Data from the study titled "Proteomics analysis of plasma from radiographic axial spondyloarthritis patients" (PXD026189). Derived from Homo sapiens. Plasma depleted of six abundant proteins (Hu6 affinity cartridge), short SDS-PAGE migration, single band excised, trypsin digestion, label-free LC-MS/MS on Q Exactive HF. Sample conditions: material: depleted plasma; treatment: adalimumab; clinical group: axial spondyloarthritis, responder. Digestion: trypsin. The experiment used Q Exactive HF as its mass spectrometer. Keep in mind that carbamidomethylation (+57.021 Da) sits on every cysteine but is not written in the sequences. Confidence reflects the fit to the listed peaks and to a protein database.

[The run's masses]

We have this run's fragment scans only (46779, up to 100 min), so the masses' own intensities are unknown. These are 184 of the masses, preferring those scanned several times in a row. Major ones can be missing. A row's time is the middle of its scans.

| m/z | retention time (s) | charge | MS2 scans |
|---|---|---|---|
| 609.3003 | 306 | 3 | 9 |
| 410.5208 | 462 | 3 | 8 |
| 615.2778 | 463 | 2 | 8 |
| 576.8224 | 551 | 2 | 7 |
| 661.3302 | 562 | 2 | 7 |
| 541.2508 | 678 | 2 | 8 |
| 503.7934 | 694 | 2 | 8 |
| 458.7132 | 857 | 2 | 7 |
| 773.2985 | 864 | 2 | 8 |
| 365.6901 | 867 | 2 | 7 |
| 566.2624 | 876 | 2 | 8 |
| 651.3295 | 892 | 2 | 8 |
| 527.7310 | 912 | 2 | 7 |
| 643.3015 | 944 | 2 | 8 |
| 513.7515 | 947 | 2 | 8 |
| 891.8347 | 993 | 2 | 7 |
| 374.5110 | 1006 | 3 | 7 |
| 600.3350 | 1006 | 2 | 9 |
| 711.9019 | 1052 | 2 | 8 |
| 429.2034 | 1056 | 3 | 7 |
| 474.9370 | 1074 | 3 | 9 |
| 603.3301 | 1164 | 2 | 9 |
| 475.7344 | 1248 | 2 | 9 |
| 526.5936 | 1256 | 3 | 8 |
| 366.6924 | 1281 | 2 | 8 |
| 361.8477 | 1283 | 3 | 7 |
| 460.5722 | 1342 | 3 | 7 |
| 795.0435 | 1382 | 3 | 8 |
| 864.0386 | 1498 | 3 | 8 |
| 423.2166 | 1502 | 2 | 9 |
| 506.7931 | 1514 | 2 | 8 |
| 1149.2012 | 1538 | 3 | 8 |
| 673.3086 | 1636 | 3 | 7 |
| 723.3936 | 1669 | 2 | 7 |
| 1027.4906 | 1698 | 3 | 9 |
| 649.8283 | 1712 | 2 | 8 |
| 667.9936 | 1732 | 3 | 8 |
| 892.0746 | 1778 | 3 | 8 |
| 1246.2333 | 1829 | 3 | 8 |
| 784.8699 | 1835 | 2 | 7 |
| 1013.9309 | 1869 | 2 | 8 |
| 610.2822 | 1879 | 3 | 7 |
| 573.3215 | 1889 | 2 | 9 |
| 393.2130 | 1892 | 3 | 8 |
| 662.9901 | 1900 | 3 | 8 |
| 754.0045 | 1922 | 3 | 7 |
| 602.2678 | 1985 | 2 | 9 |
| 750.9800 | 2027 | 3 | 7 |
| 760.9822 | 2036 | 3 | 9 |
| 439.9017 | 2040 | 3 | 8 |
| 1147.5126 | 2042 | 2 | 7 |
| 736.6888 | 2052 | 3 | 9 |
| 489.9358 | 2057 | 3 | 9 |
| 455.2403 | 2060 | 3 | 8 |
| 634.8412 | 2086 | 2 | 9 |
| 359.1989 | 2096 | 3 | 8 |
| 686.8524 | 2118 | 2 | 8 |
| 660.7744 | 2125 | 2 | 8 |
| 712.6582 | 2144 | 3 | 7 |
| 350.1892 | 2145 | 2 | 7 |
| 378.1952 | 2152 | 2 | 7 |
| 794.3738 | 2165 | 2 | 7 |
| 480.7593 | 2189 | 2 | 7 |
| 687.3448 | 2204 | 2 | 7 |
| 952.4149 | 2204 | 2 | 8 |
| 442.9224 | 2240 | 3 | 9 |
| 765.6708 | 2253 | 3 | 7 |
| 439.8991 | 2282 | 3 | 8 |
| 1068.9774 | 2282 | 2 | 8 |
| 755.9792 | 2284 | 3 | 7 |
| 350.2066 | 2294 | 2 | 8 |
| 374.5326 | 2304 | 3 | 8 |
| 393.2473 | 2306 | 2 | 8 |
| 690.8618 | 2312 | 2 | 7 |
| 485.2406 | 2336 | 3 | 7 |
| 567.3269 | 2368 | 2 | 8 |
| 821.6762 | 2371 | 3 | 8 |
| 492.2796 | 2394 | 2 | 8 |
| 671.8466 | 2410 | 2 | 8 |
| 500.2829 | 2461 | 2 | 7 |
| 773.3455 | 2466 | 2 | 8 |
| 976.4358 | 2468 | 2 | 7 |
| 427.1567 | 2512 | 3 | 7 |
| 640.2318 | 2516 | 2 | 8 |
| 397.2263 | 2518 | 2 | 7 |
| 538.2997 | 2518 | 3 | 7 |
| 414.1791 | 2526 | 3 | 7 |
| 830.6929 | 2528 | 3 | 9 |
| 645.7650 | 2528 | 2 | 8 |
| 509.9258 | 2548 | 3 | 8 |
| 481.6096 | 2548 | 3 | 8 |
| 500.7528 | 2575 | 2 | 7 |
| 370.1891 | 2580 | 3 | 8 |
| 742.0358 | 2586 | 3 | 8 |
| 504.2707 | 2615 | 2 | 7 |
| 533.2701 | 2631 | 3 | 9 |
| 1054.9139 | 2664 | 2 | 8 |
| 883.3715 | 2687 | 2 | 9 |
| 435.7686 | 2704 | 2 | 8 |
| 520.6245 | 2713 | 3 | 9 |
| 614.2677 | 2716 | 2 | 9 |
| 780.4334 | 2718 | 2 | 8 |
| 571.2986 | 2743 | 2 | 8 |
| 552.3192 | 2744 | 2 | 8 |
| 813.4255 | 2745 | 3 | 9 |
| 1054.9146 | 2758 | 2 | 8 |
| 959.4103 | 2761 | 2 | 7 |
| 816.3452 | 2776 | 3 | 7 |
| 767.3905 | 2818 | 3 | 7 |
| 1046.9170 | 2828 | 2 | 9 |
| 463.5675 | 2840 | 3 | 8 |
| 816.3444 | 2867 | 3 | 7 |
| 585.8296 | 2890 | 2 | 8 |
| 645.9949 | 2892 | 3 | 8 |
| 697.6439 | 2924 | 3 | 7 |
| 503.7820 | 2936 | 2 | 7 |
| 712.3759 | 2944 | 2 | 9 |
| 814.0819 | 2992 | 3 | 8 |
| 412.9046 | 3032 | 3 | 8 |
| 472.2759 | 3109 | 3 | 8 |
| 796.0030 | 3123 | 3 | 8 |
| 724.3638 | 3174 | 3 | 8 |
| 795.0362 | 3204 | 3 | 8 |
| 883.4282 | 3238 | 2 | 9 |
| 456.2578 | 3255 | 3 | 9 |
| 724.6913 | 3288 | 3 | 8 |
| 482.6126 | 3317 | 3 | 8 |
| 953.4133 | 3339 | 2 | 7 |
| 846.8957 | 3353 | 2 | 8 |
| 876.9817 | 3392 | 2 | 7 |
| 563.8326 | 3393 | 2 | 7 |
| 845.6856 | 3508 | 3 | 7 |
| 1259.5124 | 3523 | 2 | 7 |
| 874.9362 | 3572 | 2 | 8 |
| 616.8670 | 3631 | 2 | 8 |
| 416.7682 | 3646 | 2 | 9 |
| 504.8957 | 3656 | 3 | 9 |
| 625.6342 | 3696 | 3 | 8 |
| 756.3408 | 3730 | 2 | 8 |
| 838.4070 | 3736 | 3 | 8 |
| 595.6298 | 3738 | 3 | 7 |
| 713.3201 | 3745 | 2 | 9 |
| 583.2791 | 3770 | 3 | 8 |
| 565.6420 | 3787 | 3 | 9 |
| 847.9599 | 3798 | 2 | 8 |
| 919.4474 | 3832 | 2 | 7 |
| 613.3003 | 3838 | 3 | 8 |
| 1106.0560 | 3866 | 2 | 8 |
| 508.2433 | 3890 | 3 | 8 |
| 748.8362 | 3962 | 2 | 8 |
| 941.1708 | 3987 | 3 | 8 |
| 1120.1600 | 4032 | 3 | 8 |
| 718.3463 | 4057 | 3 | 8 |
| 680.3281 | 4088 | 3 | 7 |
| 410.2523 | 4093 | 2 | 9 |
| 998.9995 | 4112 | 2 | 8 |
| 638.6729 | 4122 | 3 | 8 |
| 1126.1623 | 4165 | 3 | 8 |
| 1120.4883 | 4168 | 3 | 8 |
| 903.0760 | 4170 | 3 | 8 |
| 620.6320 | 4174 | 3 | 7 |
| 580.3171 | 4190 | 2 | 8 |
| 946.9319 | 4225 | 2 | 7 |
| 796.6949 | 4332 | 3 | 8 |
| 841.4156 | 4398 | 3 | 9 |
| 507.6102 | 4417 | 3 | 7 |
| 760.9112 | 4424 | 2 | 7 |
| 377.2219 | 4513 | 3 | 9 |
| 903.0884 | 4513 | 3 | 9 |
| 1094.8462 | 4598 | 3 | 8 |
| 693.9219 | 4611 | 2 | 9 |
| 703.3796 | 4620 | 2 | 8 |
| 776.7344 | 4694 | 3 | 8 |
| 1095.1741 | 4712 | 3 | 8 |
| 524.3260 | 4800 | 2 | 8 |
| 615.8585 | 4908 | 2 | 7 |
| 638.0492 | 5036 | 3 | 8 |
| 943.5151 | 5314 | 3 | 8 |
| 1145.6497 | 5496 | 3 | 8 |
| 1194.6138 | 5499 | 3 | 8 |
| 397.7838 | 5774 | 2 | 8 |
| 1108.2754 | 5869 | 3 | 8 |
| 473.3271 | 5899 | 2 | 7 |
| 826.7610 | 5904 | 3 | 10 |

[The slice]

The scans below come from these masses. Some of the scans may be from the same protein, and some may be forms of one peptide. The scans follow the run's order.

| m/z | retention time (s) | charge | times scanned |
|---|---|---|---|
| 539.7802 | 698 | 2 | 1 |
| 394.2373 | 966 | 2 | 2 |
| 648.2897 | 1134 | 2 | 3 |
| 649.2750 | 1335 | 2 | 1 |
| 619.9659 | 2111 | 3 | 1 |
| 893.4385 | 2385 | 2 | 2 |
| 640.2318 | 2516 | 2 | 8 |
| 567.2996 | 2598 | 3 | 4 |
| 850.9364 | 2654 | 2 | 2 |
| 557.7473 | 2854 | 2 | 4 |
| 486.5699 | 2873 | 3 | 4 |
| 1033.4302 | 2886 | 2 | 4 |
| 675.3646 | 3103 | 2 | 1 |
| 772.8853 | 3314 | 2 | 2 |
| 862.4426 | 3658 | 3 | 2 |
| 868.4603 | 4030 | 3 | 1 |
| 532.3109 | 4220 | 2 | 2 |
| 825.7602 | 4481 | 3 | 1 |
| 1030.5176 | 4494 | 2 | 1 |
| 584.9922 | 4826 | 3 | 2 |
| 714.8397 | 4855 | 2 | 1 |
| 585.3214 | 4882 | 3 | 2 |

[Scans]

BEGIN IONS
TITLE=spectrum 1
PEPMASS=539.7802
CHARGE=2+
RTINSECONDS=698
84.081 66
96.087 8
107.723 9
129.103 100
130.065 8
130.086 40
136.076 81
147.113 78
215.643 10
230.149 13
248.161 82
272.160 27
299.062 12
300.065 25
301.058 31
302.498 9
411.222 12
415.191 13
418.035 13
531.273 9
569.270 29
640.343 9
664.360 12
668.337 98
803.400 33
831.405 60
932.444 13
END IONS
Peptide call: REQ[Deamidated]PGVYTK
Certainty: 0.95
From: Plasma kallikrein (KLKB1, P03952)
Assignments:
m/z 84.081: immonium K-NH3
m/z 129.103: y1-H2O+
m/z 130.086: y1-NH3+
m/z 136.076: immonium Y
m/z 147.113: y1+
m/z 230.149: y2-H2O+
m/z 248.161: y2+
m/z 411.222: y3+
m/z 415.191: b3+
m/z 531.273: parent-NH3++
m/z 569.270: b5+
m/z 640.343: a6+
m/z 664.360: y6+
m/z 668.337: b6+
m/z 803.400: a7+
m/z 831.405: b7+
m/z 932.444: b8+

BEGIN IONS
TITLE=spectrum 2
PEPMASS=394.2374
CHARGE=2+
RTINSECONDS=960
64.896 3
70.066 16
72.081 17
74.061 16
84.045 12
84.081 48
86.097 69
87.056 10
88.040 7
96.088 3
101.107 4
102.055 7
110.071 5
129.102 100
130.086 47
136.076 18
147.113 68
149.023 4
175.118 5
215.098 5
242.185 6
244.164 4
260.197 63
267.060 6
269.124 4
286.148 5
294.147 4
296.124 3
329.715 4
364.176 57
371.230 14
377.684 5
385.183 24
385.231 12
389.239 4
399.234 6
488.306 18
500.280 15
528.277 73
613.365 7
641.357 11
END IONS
Peptide call: KNGVEIK
Certainty: 0.90
From: Titin (TTN, Q8WZ42)
Assignments:
m/z 72.081: immonium V
m/z 84.045: immonium E-H2O
m/z 84.081: immonium K-NH3
m/z 86.097: immonium L/I
m/z 87.056: immonium N
m/z 101.107: a1+
m/z 102.055: immonium E
m/z 129.102: y1-H2O+
m/z 130.086: y1-NH3+
m/z 147.113: y1+
m/z 242.185: y2-H2O+
m/z 260.197: y2+
m/z 371.230: y3-H2O+
m/z 385.231: parent-H2O++
m/z 389.239: y3+
m/z 399.234: b4+
m/z 488.306: y4+
m/z 500.280: a5+
m/z 528.277: b5+
m/z 613.365: a6+
m/z 641.357: b6+

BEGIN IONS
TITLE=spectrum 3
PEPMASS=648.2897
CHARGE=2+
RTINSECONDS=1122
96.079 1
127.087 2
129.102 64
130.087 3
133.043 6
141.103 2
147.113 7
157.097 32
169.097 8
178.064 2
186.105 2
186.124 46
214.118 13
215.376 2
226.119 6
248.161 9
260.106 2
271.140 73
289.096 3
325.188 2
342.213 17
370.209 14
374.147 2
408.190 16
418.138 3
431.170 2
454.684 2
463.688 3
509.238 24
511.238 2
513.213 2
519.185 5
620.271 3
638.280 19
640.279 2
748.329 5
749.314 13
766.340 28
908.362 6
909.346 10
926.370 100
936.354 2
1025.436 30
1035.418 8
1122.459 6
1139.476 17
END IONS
Peptide call: GVNVCQETCTK
Certainty: 0.99
From: Plasma kallikrein (KLKB1, P03952)
Assignments:
m/z 129.102: a2+
m/z 130.087: y1-NH3+
m/z 133.043: immonium C(cam)
m/z 147.113: y1+
m/z 157.097: b2+
m/z 186.124: internal VN-CO
m/z 214.118: internal VN
m/z 248.161: y2+
m/z 260.106: internal VC
m/z 271.140: b3+
m/z 289.096: internal CQ
m/z 342.213: a4+
m/z 370.209: b4+
m/z 374.147: internal NVC
m/z 408.190: y3+
m/z 418.138: internal CQE
m/z 454.684: y7-H2O++
m/z 463.688: y7++
m/z 509.238: y4+
m/z 513.213: b5-NH3+
m/z 519.185: internal CQET
m/z 620.271: y5-H2O+
m/z 638.280: y5+
m/z 748.329: y6-H2O+
m/z 749.314: y6-NH3+
m/z 766.340: y6+
m/z 908.362: y7-H2O+
m/z 909.346: y7-NH3+
m/z 926.370: y7+
m/z 1025.436: y8+
m/z 1122.459: y9-NH3+
m/z 1139.476: y9+

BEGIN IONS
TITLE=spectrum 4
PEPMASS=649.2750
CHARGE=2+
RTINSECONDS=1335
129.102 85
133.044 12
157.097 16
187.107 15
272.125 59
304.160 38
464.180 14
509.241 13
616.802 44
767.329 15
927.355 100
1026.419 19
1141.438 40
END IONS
Relative to scan 3, this peptide measures about 1.97 Da heavier. The peaks in common include scan 3's b2+ and y4+. Shifted by that mass: that scan's y9+ to 1141.438.
Peptide call: GVN[Deamidated]VCQ[Deamidated]ETCTK
Certainty: 0.99
From: Plasma kallikrein (KLKB1, P03952)
Assignments:
m/z 129.102: a2+
m/z 133.044: immonium C(cam)
m/z 157.097: b2+
m/z 272.125: b3+
m/z 464.180: y7++
m/z 509.241: y4+
m/z 767.329: y6+
m/z 927.355: y7+
m/z 1026.419: y8+
m/z 1141.438: y9+

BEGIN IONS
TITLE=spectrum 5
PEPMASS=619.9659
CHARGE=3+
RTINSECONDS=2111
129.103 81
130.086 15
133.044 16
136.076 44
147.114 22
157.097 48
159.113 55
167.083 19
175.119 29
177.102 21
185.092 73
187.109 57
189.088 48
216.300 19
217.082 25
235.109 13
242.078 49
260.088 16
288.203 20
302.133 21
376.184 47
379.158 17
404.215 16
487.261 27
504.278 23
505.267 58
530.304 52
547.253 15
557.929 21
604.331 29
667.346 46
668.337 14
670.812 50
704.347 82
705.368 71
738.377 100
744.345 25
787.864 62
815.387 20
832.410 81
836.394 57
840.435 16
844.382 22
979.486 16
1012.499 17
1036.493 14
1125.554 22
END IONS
Peptide call: VSPSFSQNCLAYKNDK
Certainty: 0.99
From: Autotaxin (ENPP2, Q13822)
Assignments:
m/z 129.103: y1-H2O+
m/z 130.086: y1-NH3+
m/z 133.044: immonium C(cam)
m/z 136.076: immonium Y
m/z 147.114: y1+
m/z 159.113: a2+
m/z 187.109: b2+
m/z 376.184: y3+
m/z 504.278: y4+
m/z 547.253: internal PSFSQ
m/z 557.929: y14+++
m/z 667.346: y5+
m/z 670.812: y11++
m/z 738.377: y6+
m/z 744.345: y12++
m/z 787.864: y13++
m/z 836.394: y14++
m/z 1125.554: y9+

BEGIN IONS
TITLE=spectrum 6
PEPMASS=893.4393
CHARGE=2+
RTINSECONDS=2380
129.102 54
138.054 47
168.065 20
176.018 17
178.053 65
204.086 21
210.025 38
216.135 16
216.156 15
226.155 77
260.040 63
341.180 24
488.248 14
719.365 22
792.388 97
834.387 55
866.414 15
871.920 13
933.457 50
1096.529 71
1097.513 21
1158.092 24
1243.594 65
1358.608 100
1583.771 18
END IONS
Peptide call: TTPKDFYVDENTTVR
Certainty: 0.99
From: Kallistatin (SERPINA4, P29622)
Assignments:
m/z 226.155: internal PK
m/z 341.180: internal PKD
m/z 488.248: internal PKDF
m/z 719.365: y6+
m/z 792.388: y13++
m/z 834.387: y7+
m/z 933.457: y8+
m/z 1096.529: y9+
m/z 1243.594: y10+
m/z 1358.608: y11+
m/z 1583.771: y13+

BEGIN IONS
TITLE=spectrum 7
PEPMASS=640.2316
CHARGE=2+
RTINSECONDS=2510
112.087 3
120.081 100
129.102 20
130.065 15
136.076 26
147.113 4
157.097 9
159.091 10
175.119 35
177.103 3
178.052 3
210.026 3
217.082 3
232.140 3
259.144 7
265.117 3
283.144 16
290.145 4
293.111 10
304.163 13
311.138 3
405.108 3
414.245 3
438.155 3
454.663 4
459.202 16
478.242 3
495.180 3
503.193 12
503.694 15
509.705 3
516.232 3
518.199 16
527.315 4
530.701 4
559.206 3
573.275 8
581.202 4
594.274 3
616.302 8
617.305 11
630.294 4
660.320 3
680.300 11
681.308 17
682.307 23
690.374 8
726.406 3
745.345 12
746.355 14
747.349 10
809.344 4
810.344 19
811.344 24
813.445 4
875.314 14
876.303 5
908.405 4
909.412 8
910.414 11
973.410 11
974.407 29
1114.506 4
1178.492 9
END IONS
Peptide call: no reliable match

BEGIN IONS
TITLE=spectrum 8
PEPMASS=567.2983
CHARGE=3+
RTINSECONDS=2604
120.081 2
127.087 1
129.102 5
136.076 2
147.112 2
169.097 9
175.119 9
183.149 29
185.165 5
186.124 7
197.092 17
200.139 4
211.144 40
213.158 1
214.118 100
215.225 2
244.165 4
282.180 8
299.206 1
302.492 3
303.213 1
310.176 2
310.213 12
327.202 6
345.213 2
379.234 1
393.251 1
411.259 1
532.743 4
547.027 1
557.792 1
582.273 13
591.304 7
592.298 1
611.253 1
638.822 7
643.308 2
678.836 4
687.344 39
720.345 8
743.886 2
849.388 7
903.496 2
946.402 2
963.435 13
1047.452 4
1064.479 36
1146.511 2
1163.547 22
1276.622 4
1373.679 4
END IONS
Peptide call: VNIPLVTNEECQKR
Certainty: 0.99
From: Plasma kallikrein (KLKB1, P03952)
Assignments:
m/z 175.119: y1+
m/z 183.149: internal IP-CO
m/z 185.165: internal LV-CO
m/z 186.124: a2+
m/z 197.092: b2-NH3+
m/z 211.144: internal IP
m/z 213.158: internal LV
m/z 214.118: b2+
m/z 299.206: a3+
m/z 303.213: y2+
m/z 310.176: b3-NH3+
m/z 310.213: internal PLV
m/z 327.202: b3+
m/z 411.259: internal PLVT
m/z 532.743: y8++
m/z 582.273: y9++
m/z 591.304: y4+
m/z 638.822: y10++
m/z 678.836: y11-NH3++
m/z 687.344: y11++
m/z 720.345: y5+
m/z 743.886: y12++
m/z 849.388: y6+
m/z 946.402: y7-NH3+
m/z 963.435: y7+
m/z 1047.452: y8-NH3+
m/z 1064.479: y8+
m/z 1146.511: y9-NH3+
m/z 1163.547: y9+
m/z 1276.622: y10+
m/z 1373.679: y11+

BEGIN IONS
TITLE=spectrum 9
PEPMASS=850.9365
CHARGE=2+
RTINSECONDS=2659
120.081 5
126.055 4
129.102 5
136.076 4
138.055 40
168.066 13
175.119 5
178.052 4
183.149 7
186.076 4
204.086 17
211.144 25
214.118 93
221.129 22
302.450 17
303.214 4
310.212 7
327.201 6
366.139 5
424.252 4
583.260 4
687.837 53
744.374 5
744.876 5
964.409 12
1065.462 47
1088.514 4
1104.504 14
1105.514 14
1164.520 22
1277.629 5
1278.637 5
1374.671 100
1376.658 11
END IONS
Against scan 8, the neutral mass is about 0.99 Da heavier. The peaks in common include scan 8's b2+, b3+, y1+ and y2+. Moved by the same mass: scan 8's y7+ to 964.409, y8+ to 1065.462, y9+ to 1164.520, y10+ to 1277.629, y11+ to 1374.671.
Peptide call: VNIPLVTNEECQ[Deamidated]KR
Certainty: 0.70
Runners-up: VNIPLVTN[Deamidated]EECQKR, probability 0.25
The fragments leave the site open.
From: Plasma kallikrein (KLKB1, P03952)
Assignments (top candidate):
m/z 175.119: y1+
m/z 183.149: internal IP-CO
m/z 211.144: internal IP
m/z 214.118: b2+
m/z 303.214: y2+
m/z 310.212: internal PLV
m/z 327.201: b3+
m/z 424.252: b4+
m/z 687.837: y11++
m/z 744.374: y12++
m/z 744.876: y12++ isotope
m/z 964.409: y7+
m/z 1065.462: y8+
m/z 1164.520: y9+
m/z 1277.629: y10+
m/z 1278.637: y10+ isotope
m/z 1374.671: y11+

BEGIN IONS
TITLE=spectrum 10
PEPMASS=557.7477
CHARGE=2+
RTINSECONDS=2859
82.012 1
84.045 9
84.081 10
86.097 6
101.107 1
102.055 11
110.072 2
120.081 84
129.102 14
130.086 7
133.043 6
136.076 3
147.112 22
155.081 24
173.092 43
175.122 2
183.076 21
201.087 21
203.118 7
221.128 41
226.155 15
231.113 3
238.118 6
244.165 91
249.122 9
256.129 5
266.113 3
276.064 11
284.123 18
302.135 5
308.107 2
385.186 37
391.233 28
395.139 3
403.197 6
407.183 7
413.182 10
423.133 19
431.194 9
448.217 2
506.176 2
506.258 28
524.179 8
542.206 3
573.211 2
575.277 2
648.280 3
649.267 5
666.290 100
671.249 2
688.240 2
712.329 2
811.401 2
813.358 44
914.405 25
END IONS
Peptide call: EATFCDFPK
Certainty: 0.99
From: Complement factor H-related protein 1 (CFHR1, Q03591)
Assignments:
m/z 84.045: immonium E-H2O
m/z 84.081: immonium K-NH3
m/z 101.107: immonium K
m/z 102.055: a1+
m/z 120.081: immonium F
m/z 129.102: y1-H2O+
m/z 130.086: y1-NH3+
m/z 133.043: immonium C(cam)
m/z 147.112: y1+
m/z 173.092: a2+
m/z 183.076: b2-H2O+
m/z 201.087: b2+
m/z 221.128: internal TF-CO
m/z 226.155: y2-H2O+
m/z 231.113: internal TF-H2O
m/z 244.165: y2+
m/z 249.122: internal TF
m/z 276.064: internal CD
m/z 284.123: b3-H2O+
m/z 302.135: b3+
m/z 308.107: internal FC
m/z 391.233: y3+
m/z 407.183: y6++
m/z 423.133: internal FCD
m/z 431.194: b4-H2O+
m/z 506.258: y4+
m/z 524.179: internal TFCD
m/z 648.280: y5-H2O+
m/z 649.267: y5-NH3+
m/z 666.290: y5+
m/z 813.358: y6+
m/z 914.405: y7+

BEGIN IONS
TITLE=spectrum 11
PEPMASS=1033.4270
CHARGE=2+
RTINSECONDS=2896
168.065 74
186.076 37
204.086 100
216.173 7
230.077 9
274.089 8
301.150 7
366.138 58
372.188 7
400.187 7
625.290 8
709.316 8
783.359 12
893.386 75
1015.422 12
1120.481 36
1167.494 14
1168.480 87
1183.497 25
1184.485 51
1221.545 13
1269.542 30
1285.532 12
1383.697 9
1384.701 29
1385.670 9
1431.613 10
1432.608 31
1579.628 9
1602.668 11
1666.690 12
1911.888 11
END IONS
Peptide call: GGDVASM[Oxidation]YTPNAQYCQ[Deamidated]MR
Certainty: 0.35
Runners-up: GGDVASM[Oxidation]YTPNAQ[Deamidated]YCQMR, probability 0.35; GGDVASM[Oxidation]YTPN[Deamidated]AQYCQMR, probability 0.15
The fragments leave the site open.
From: Plasma kallikrein (KLKB1, P03952)
Assignments (top candidate):
m/z 230.077: b3+
m/z 372.188: a5+
m/z 400.187: b5+
m/z 1168.480: y9+
m/z 1269.542: y10+
m/z 1432.608: y11+
m/z 1579.628: y12+
m/z 1602.668: y13-CH4SO+
m/z 1666.690: y13+

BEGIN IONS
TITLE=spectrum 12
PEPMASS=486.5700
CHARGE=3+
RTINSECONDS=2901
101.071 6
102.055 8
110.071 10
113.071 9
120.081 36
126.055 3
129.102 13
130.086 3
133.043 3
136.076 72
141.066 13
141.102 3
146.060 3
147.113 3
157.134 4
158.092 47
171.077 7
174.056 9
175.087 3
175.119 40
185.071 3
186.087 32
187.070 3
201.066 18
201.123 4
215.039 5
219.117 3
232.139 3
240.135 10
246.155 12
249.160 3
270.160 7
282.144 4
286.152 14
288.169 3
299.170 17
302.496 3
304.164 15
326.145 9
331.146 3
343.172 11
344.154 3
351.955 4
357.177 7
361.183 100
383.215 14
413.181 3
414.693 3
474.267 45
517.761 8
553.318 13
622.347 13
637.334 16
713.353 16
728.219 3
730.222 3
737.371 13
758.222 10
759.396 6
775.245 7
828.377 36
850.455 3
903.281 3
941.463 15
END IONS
Peptide call: no reliable match

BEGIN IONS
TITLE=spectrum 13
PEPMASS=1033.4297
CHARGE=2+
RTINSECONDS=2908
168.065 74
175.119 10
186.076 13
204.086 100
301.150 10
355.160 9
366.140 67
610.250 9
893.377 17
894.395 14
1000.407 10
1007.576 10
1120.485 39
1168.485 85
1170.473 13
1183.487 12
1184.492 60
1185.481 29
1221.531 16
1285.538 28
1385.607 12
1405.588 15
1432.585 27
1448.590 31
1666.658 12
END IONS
Peptide call: GGDVASMYTPNAQ[Deamidated]YCQM[Oxidation]R
Certainty: 0.50
Runners-up: GGDVASMYTPN[Deamidated]AQYCQM[Oxidation]R, probability 0.30; GGDVASMYTPNAQYCQ[Deamidated]M[Oxidation]R, probability 0.05
The fragments leave the site open.
From: Plasma kallikrein (KLKB1, P03952)
Assignments (top candidate):
m/z 175.119: y1+
m/z 610.250: y4+
m/z 1120.485: y9-CH4SO+
m/z 1184.492: y9+
m/z 1221.531: y10-CH4SO+
m/z 1285.538: y10+
m/z 1448.590: y11+
m/z 1666.658: y13+

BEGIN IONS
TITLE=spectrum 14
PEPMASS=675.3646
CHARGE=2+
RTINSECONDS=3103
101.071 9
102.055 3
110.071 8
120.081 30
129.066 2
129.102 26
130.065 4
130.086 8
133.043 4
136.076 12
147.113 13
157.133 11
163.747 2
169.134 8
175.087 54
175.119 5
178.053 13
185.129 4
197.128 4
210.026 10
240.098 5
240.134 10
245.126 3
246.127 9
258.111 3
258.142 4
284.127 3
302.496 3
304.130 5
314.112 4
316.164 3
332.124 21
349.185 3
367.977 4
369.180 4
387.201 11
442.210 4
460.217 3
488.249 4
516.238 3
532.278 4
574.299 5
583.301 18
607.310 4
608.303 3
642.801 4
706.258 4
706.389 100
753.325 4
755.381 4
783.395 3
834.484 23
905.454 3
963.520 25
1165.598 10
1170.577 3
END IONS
Peptide call: ALW[Oxidation]EKPFISSR
Certainty: 0.90
From: Kallistatin (SERPINA4, P29622)
Assignments:
m/z 102.055: immonium E
m/z 120.081: immonium F
m/z 157.133: a2+
m/z 175.119: y1+
m/z 185.129: b2+
m/z 245.126: y2-NH3+
m/z 304.130: internal W[Oxidation]E-CO
m/z 314.112: internal W[Oxidation]E-H2O
m/z 316.164: internal LW[Oxidation]
m/z 332.124: internal W[Oxidation]E
m/z 349.185: y3+
m/z 387.201: b3+
m/z 442.210: internal W[Oxidation]EK-H2O
m/z 460.217: internal W[Oxidation]EK
m/z 488.249: a4+
m/z 516.238: b4+
m/z 532.278: internal PFISS
m/z 574.299: y9-H2O++
m/z 583.301: y9++
m/z 706.389: y6+
m/z 834.484: y7+
m/z 963.520: y8+
m/z 1165.598: y9+

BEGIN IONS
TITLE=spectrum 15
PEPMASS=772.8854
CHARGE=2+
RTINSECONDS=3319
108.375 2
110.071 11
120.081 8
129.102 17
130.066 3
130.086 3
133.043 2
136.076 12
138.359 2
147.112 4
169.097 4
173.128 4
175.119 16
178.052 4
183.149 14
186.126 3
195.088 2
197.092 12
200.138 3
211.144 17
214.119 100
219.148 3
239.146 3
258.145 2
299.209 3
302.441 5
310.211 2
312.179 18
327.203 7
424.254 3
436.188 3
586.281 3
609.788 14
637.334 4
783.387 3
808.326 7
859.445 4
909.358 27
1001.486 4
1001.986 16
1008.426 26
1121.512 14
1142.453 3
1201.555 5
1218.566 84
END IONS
Against scan 8, the neutral mass is about 155.12 Da lighter. The peaks in common include scan 8's b2+ and b3+. Shifted by that mass: that scan's y4+ to 436.188 (y3+ here), y7+ to 808.326 (y6+ here), y8+ to 909.358 (y7+ here), y9+ to 1008.426 (y8+ here), y10+ to 1121.512 (y9+ here).
Peptide call: VNIPLVTNEECQ[Deamidated]K
Certainty: 0.95
From: Plasma kallikrein (KLKB1, P03952)
Assignments:
m/z 129.102: y1-H2O+
m/z 130.086: y1-NH3+
m/z 133.043: immonium C(cam)
m/z 147.112: y1+
m/z 183.149: internal IP-CO
m/z 186.126: a2+
m/z 197.092: b2-NH3+
m/z 211.144: internal IP
m/z 214.119: b2+
m/z 258.145: y2-H2O+
m/z 299.209: a3+
m/z 310.211: internal PLV
m/z 327.203: b3+
m/z 424.254: b4+
m/z 436.188: y3+
m/z 609.788: y10++
m/z 808.326: y6+
m/z 909.358: y7+
m/z 1008.426: y8+
m/z 1121.512: y9+
m/z 1201.555: y10-NH3+
m/z 1218.566: y10+

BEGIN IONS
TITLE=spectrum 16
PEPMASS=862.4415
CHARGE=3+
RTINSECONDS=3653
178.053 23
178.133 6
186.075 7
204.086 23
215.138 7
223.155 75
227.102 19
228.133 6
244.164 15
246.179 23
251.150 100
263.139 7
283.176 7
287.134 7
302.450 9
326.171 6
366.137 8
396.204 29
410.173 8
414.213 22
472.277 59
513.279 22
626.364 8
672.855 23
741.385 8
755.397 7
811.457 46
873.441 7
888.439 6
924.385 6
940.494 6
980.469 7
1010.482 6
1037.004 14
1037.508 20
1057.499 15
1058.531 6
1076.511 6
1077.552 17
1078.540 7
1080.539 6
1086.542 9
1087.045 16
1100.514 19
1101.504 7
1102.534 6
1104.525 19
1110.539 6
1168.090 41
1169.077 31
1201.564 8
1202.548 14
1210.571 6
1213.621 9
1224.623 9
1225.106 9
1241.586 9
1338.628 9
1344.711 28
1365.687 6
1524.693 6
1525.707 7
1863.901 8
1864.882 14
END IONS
Peptide call: HLYVLEFSDHPGIHEPLEPEVK
Certainty: 0.99
From: Carboxypeptidase N catalytic chain (CPN1, P15169)
Assignments:
m/z 223.155: a2+
m/z 227.102: internal EP
m/z 228.133: y4-NH3++
m/z 246.179: y2+
m/z 251.150: b2+
m/z 263.139: internal YV
m/z 326.171: internal PEV
m/z 396.204: b3-H2O+
m/z 414.213: b3+
m/z 472.277: y4+
m/z 513.279: b4+
m/z 626.364: b5+
m/z 672.855: y12++
m/z 741.385: y13++
m/z 755.397: b6+
m/z 811.457: y7+
m/z 940.494: y8+
m/z 980.469: y17++
m/z 1037.004: y18++
m/z 1037.508: y18++ isotope
m/z 1057.499: b18++
m/z 1077.552: y9+
m/z 1086.542: y19++
m/z 1087.045: y19++ isotope
m/z 1104.525: b9+
m/z 1168.090: y20++
m/z 1224.623: y21++
m/z 1241.586: b10+
m/z 1338.628: b11+
m/z 1344.711: y12+

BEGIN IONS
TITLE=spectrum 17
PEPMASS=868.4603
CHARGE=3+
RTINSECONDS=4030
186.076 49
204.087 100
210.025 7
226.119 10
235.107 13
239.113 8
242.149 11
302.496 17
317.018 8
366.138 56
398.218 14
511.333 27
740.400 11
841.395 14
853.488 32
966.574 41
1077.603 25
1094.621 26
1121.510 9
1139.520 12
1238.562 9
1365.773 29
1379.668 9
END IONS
Peptide call: LFHTNFYDTVGTIQLINDHVKK
Certainty: 0.90
From: Kallistatin (SERPINA4, P29622)
Assignments:
m/z 239.113: internal HT
m/z 242.149: internal IQ
m/z 398.218: b3+
m/z 511.333: y4+
m/z 740.400: y6+
m/z 853.488: y7+
m/z 966.574: y8+
m/z 1077.603: y9-NH3+
m/z 1094.621: y9+
m/z 1121.510: b9-H2O+
m/z 1139.520: b9+
m/z 1238.562: b10+
m/z 1365.773: y12+

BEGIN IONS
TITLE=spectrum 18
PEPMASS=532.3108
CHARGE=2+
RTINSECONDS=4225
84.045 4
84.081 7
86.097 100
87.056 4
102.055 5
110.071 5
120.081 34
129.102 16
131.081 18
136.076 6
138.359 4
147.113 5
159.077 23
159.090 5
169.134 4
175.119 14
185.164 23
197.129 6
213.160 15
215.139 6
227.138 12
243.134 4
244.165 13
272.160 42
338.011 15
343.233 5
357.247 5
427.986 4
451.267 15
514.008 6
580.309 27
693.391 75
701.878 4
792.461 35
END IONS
Peptide call: SALVLQ[Deamidated]YLR
Certainty: 0.99
From: Coagulation factor IX (F9, P00740)
Assignments:
m/z 86.097: immonium L/I
m/z 131.081: a2+
m/z 136.076: immonium Y
m/z 159.077: b2+
m/z 175.119: y1+
m/z 185.164: internal LV-CO
m/z 213.160: internal LV
m/z 215.139: internal LQ[Deamidated]-CO
m/z 243.134: internal LQ[Deamidated]
m/z 244.165: a3+
m/z 272.160: b3+
m/z 451.267: y3+
m/z 580.309: y4+
m/z 693.391: y5+
m/z 792.461: y6+

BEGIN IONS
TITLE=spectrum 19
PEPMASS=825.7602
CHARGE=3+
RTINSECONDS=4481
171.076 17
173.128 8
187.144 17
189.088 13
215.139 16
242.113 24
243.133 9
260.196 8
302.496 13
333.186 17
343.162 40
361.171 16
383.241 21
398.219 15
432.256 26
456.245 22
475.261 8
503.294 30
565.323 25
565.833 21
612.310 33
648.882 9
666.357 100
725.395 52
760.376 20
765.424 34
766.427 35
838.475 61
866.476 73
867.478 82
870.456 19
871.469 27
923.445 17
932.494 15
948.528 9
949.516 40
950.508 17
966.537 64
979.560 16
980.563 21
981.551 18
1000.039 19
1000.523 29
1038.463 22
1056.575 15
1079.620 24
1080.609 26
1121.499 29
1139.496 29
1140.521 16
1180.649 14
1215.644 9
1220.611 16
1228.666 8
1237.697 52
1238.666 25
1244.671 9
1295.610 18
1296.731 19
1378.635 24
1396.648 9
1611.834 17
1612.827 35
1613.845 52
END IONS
Against scan 17, the neutral mass is about 128.10 Da lighter. Recurring here: that scan's b3+ and b9+. Shifted by that mass: that scan's y4+ to 383.241 (y3+ here), y6+ to 612.310 (y5+ here), y7+ to 725.395 (y6+ here), y8+ to 838.475 (y7+ here), y9+ to 966.537 (y8+ here).
Peptide call: LFHTNFYDTVGTIQLINDHVK
Certainty: 0.99
From: Kallistatin (SERPINA4, P29622)
Assignments:
m/z 343.162: internal IND
m/z 383.241: y3+
m/z 398.219: b3+
m/z 456.245: internal LIND
m/z 475.261: y8-NH3++
m/z 612.310: y5+
m/z 725.395: y6+
m/z 760.376: b6+
m/z 838.475: y7+
m/z 923.445: b7+
m/z 932.494: b16++
m/z 948.528: y8-H2O+
m/z 949.516: y8-NH3+
m/z 966.537: y8+
m/z 1038.463: b8+
m/z 1079.620: y9+
m/z 1121.499: b9-H2O+
m/z 1139.496: b9+
m/z 1180.649: y10+
m/z 1237.697: y11+
m/z 1295.610: b11+
m/z 1378.635: b12-H2O+
m/z 1396.648: b12+

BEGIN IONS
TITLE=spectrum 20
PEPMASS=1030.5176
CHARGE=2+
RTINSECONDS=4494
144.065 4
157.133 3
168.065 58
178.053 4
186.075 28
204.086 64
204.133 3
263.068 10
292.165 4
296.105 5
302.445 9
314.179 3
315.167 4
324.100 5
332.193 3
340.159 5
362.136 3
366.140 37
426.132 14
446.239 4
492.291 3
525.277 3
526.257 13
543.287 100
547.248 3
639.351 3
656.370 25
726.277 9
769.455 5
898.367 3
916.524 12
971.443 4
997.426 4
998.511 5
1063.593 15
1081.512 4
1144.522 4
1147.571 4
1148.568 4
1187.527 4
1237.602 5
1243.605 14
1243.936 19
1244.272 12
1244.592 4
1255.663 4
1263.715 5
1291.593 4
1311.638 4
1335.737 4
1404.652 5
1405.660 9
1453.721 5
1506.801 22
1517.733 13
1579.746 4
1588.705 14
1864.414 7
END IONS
Peptide call: M[Oxidation]DYKGDATVFFILPNQGK
Certainty: 0.90
From: Kallistatin (SERPINA4, P29622)
Assignments:
m/z 204.133: y2+
m/z 263.068: b2+
m/z 292.165: internal YK
m/z 315.167: y3-NH3+
m/z 332.193: y3+
m/z 340.159: internal PNQ
m/z 362.136: b3-CH4SO+
m/z 426.132: b3+
m/z 446.239: y4+
m/z 526.257: y5-NH3+
m/z 543.287: y5+
m/z 547.248: b5-CH4SO+
m/z 639.351: y6-NH3+
m/z 656.370: y6+
m/z 726.277: b6+
m/z 769.455: y7+
m/z 898.367: b8+
m/z 916.524: y8+
m/z 997.426: b9+
m/z 998.511: parent-CH4SO++
m/z 1063.593: y9+
m/z 1263.715: y11+
m/z 1404.652: b12+
m/z 1405.660: b12+ isotope
m/z 1506.801: y14+
m/z 1517.733: b13+

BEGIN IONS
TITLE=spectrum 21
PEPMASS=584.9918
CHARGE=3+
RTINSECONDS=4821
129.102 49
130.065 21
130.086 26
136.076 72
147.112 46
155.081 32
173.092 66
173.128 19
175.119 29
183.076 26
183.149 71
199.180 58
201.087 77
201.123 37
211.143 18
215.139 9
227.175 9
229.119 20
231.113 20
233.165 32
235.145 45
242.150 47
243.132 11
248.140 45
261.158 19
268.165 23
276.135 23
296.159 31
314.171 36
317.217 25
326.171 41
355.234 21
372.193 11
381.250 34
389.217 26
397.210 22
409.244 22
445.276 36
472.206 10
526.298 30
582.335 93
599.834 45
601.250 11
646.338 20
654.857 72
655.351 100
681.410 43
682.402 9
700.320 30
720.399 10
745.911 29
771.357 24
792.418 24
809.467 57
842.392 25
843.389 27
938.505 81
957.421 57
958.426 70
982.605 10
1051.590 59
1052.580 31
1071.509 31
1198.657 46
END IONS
Peptide call: EALIQFLEQVHQGIK
Certainty: 0.99
From: Carboxypeptidase N catalytic chain (CPN1, P15169)
Assignments:
m/z 129.102: y1-H2O+
m/z 130.086: y1-NH3+
m/z 147.112: y1+
m/z 173.092: a2+
m/z 183.076: b2-H2O+
m/z 199.180: internal LI-CO
m/z 201.087: b2+
m/z 215.139: internal LE-CO
m/z 227.175: internal LI
m/z 233.165: internal FL-CO
m/z 242.150: internal IQ
m/z 243.132: internal LE
m/z 248.140: internal QF-CO
m/z 261.158: internal FL
m/z 276.135: internal QF
m/z 296.159: b3-H2O+
m/z 314.171: b3+
m/z 317.217: y3+
m/z 355.234: internal LIQ
m/z 389.217: internal IQF
m/z 409.244: b4-H2O+
m/z 445.276: y4+
m/z 526.298: y9++
m/z 582.335: y5+
m/z 599.834: y10++
m/z 646.338: b11-NH3++
m/z 654.857: b11++
m/z 655.351: y11-NH3++
m/z 681.410: y6+
m/z 720.399: y12++
m/z 809.467: y7+
m/z 938.505: y8+
m/z 1051.590: y9+
m/z 1198.657: y10+

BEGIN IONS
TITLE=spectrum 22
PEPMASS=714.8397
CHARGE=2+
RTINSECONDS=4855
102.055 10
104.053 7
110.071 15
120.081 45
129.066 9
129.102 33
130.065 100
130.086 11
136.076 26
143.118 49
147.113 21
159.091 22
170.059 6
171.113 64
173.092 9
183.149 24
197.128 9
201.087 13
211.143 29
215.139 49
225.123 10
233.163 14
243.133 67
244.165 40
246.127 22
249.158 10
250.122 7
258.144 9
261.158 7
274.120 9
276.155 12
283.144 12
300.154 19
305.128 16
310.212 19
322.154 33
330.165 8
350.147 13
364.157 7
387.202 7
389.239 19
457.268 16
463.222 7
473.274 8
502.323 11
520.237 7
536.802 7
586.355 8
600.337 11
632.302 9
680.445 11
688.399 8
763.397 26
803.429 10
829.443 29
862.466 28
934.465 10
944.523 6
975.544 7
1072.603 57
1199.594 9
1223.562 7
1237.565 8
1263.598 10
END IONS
Peptide call: no peptide assigned

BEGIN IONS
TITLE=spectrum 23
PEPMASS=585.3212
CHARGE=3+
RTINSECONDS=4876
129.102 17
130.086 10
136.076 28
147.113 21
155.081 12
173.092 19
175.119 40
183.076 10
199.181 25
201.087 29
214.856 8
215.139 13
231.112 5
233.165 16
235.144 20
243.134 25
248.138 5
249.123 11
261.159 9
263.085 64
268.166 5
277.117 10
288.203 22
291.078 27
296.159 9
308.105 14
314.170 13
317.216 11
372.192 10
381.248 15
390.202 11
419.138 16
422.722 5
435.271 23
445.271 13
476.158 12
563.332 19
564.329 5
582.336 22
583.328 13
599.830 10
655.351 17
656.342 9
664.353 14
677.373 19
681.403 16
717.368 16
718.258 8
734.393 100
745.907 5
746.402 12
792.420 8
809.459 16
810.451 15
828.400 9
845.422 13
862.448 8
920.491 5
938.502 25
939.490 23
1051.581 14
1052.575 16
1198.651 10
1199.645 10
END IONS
Against scan 21, this peptide measures about 0.99 Da heavier. Recurring here: that scan's y4+, y5+, y6+, y7+, y8+, y9+, y10+ and y10++.
Peptide call: EALIQ[Deamidated]FLEQVHQGIK
Certainty: 0.98
From: Carboxypeptidase N catalytic chain (CPN1, P15169)
Assignments:
m/z 129.102: y1-H2O+
m/z 130.086: y1-NH3+
m/z 147.113: y1+
m/z 173.092: a2+
m/z 183.076: b2-H2O+
m/z 201.087: b2+
m/z 296.159: b3-H2O+
m/z 314.170: b3+
m/z 317.216: y3+
m/z 390.202: internal IQ[Deamidated]F
m/z 445.271: y4+
m/z 582.336: y5+
m/z 599.830: y10++
m/z 664.353: y11++
m/z 681.403: y6+
m/z 809.459: y7+
m/z 920.491: y8-H2O+
m/z 938.502: y8+
m/z 1051.581: y9+
m/z 1052.575: y9+ isotope
m/z 1198.651: y10+
m/z 1199.645: y10+ isotope

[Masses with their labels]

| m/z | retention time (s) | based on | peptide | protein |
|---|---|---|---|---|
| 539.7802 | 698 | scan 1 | REQ[Deamidated]PGVYTK | KLKB1 |
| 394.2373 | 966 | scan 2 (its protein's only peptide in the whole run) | KNGVEIK | TTN (rests on one peptide) |
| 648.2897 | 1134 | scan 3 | GVNVCQETCTK | KLKB1 |
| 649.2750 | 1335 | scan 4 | GVN[Deamidated]VCQ[Deamidated]ETCTK | KLKB1 |
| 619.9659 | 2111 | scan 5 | VSPSFSQNCLAYKNDK | ENPP2 |
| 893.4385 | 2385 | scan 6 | TTPKDFYVDENTTVR | SERPINA4 |
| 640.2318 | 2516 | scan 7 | no label | - |
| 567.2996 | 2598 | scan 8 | VNIPLVTNEECQKR | KLKB1 |
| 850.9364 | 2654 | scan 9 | VNIPLVTNEECQ[Deamidated]KR (site uncertain) | KLKB1 |
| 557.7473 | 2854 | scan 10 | EATFCDFPK | CFHR1 |
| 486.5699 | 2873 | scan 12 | no label | - |
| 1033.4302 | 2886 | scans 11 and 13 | GGDVASMYTPNAQ[Deamidated]YCQM[Oxidation]R (site uncertain) | KLKB1 |
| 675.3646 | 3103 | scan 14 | ALW[Oxidation]EKPFISSR | SERPINA4 |
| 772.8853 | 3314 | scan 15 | VNIPLVTNEECQ[Deamidated]K | KLKB1 |
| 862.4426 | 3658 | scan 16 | HLYVLEFSDHPGIHEPLEPEVK | CPN1 |
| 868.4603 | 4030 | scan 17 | LFHTNFYDTVGTIQLINDHVKK | SERPINA4 |
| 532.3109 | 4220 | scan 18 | SALVLQ[Deamidated]YLR | F9 |
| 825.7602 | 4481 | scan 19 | LFHTNFYDTVGTIQLINDHVK | SERPINA4 |
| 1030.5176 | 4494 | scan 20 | M[Oxidation]DYKGDATVFFILPNQGK | SERPINA4 |
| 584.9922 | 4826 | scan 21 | EALIQFLEQVHQGIK | CPN1 |
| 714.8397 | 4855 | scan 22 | no label | - |
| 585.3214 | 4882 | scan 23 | EALIQ[Deamidated]FLEQVHQGIK | CPN1 |

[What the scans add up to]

- Scans 1, 3, 4, 8, 9, 11, 13 and 15: 5 peptides of Plasma kallikrein (KLKB1, P03952). These scans cover residues 33-50, 314-324, 538-551 and 605-613 of its 638 residues.
- Scans 6, 14, 17, 19 and 20: 5 peptides of Kallistatin (SERPINA4, P29622). These scans cover residues 167-188, 217-242 and 268-285 of its 427 residues.
- Scans 16, 21 and 23: 2 peptides of Carboxypeptidase N catalytic chain (CPN1, P15169). These scans cover residues 59-80 and 329-343 of its 458 residues.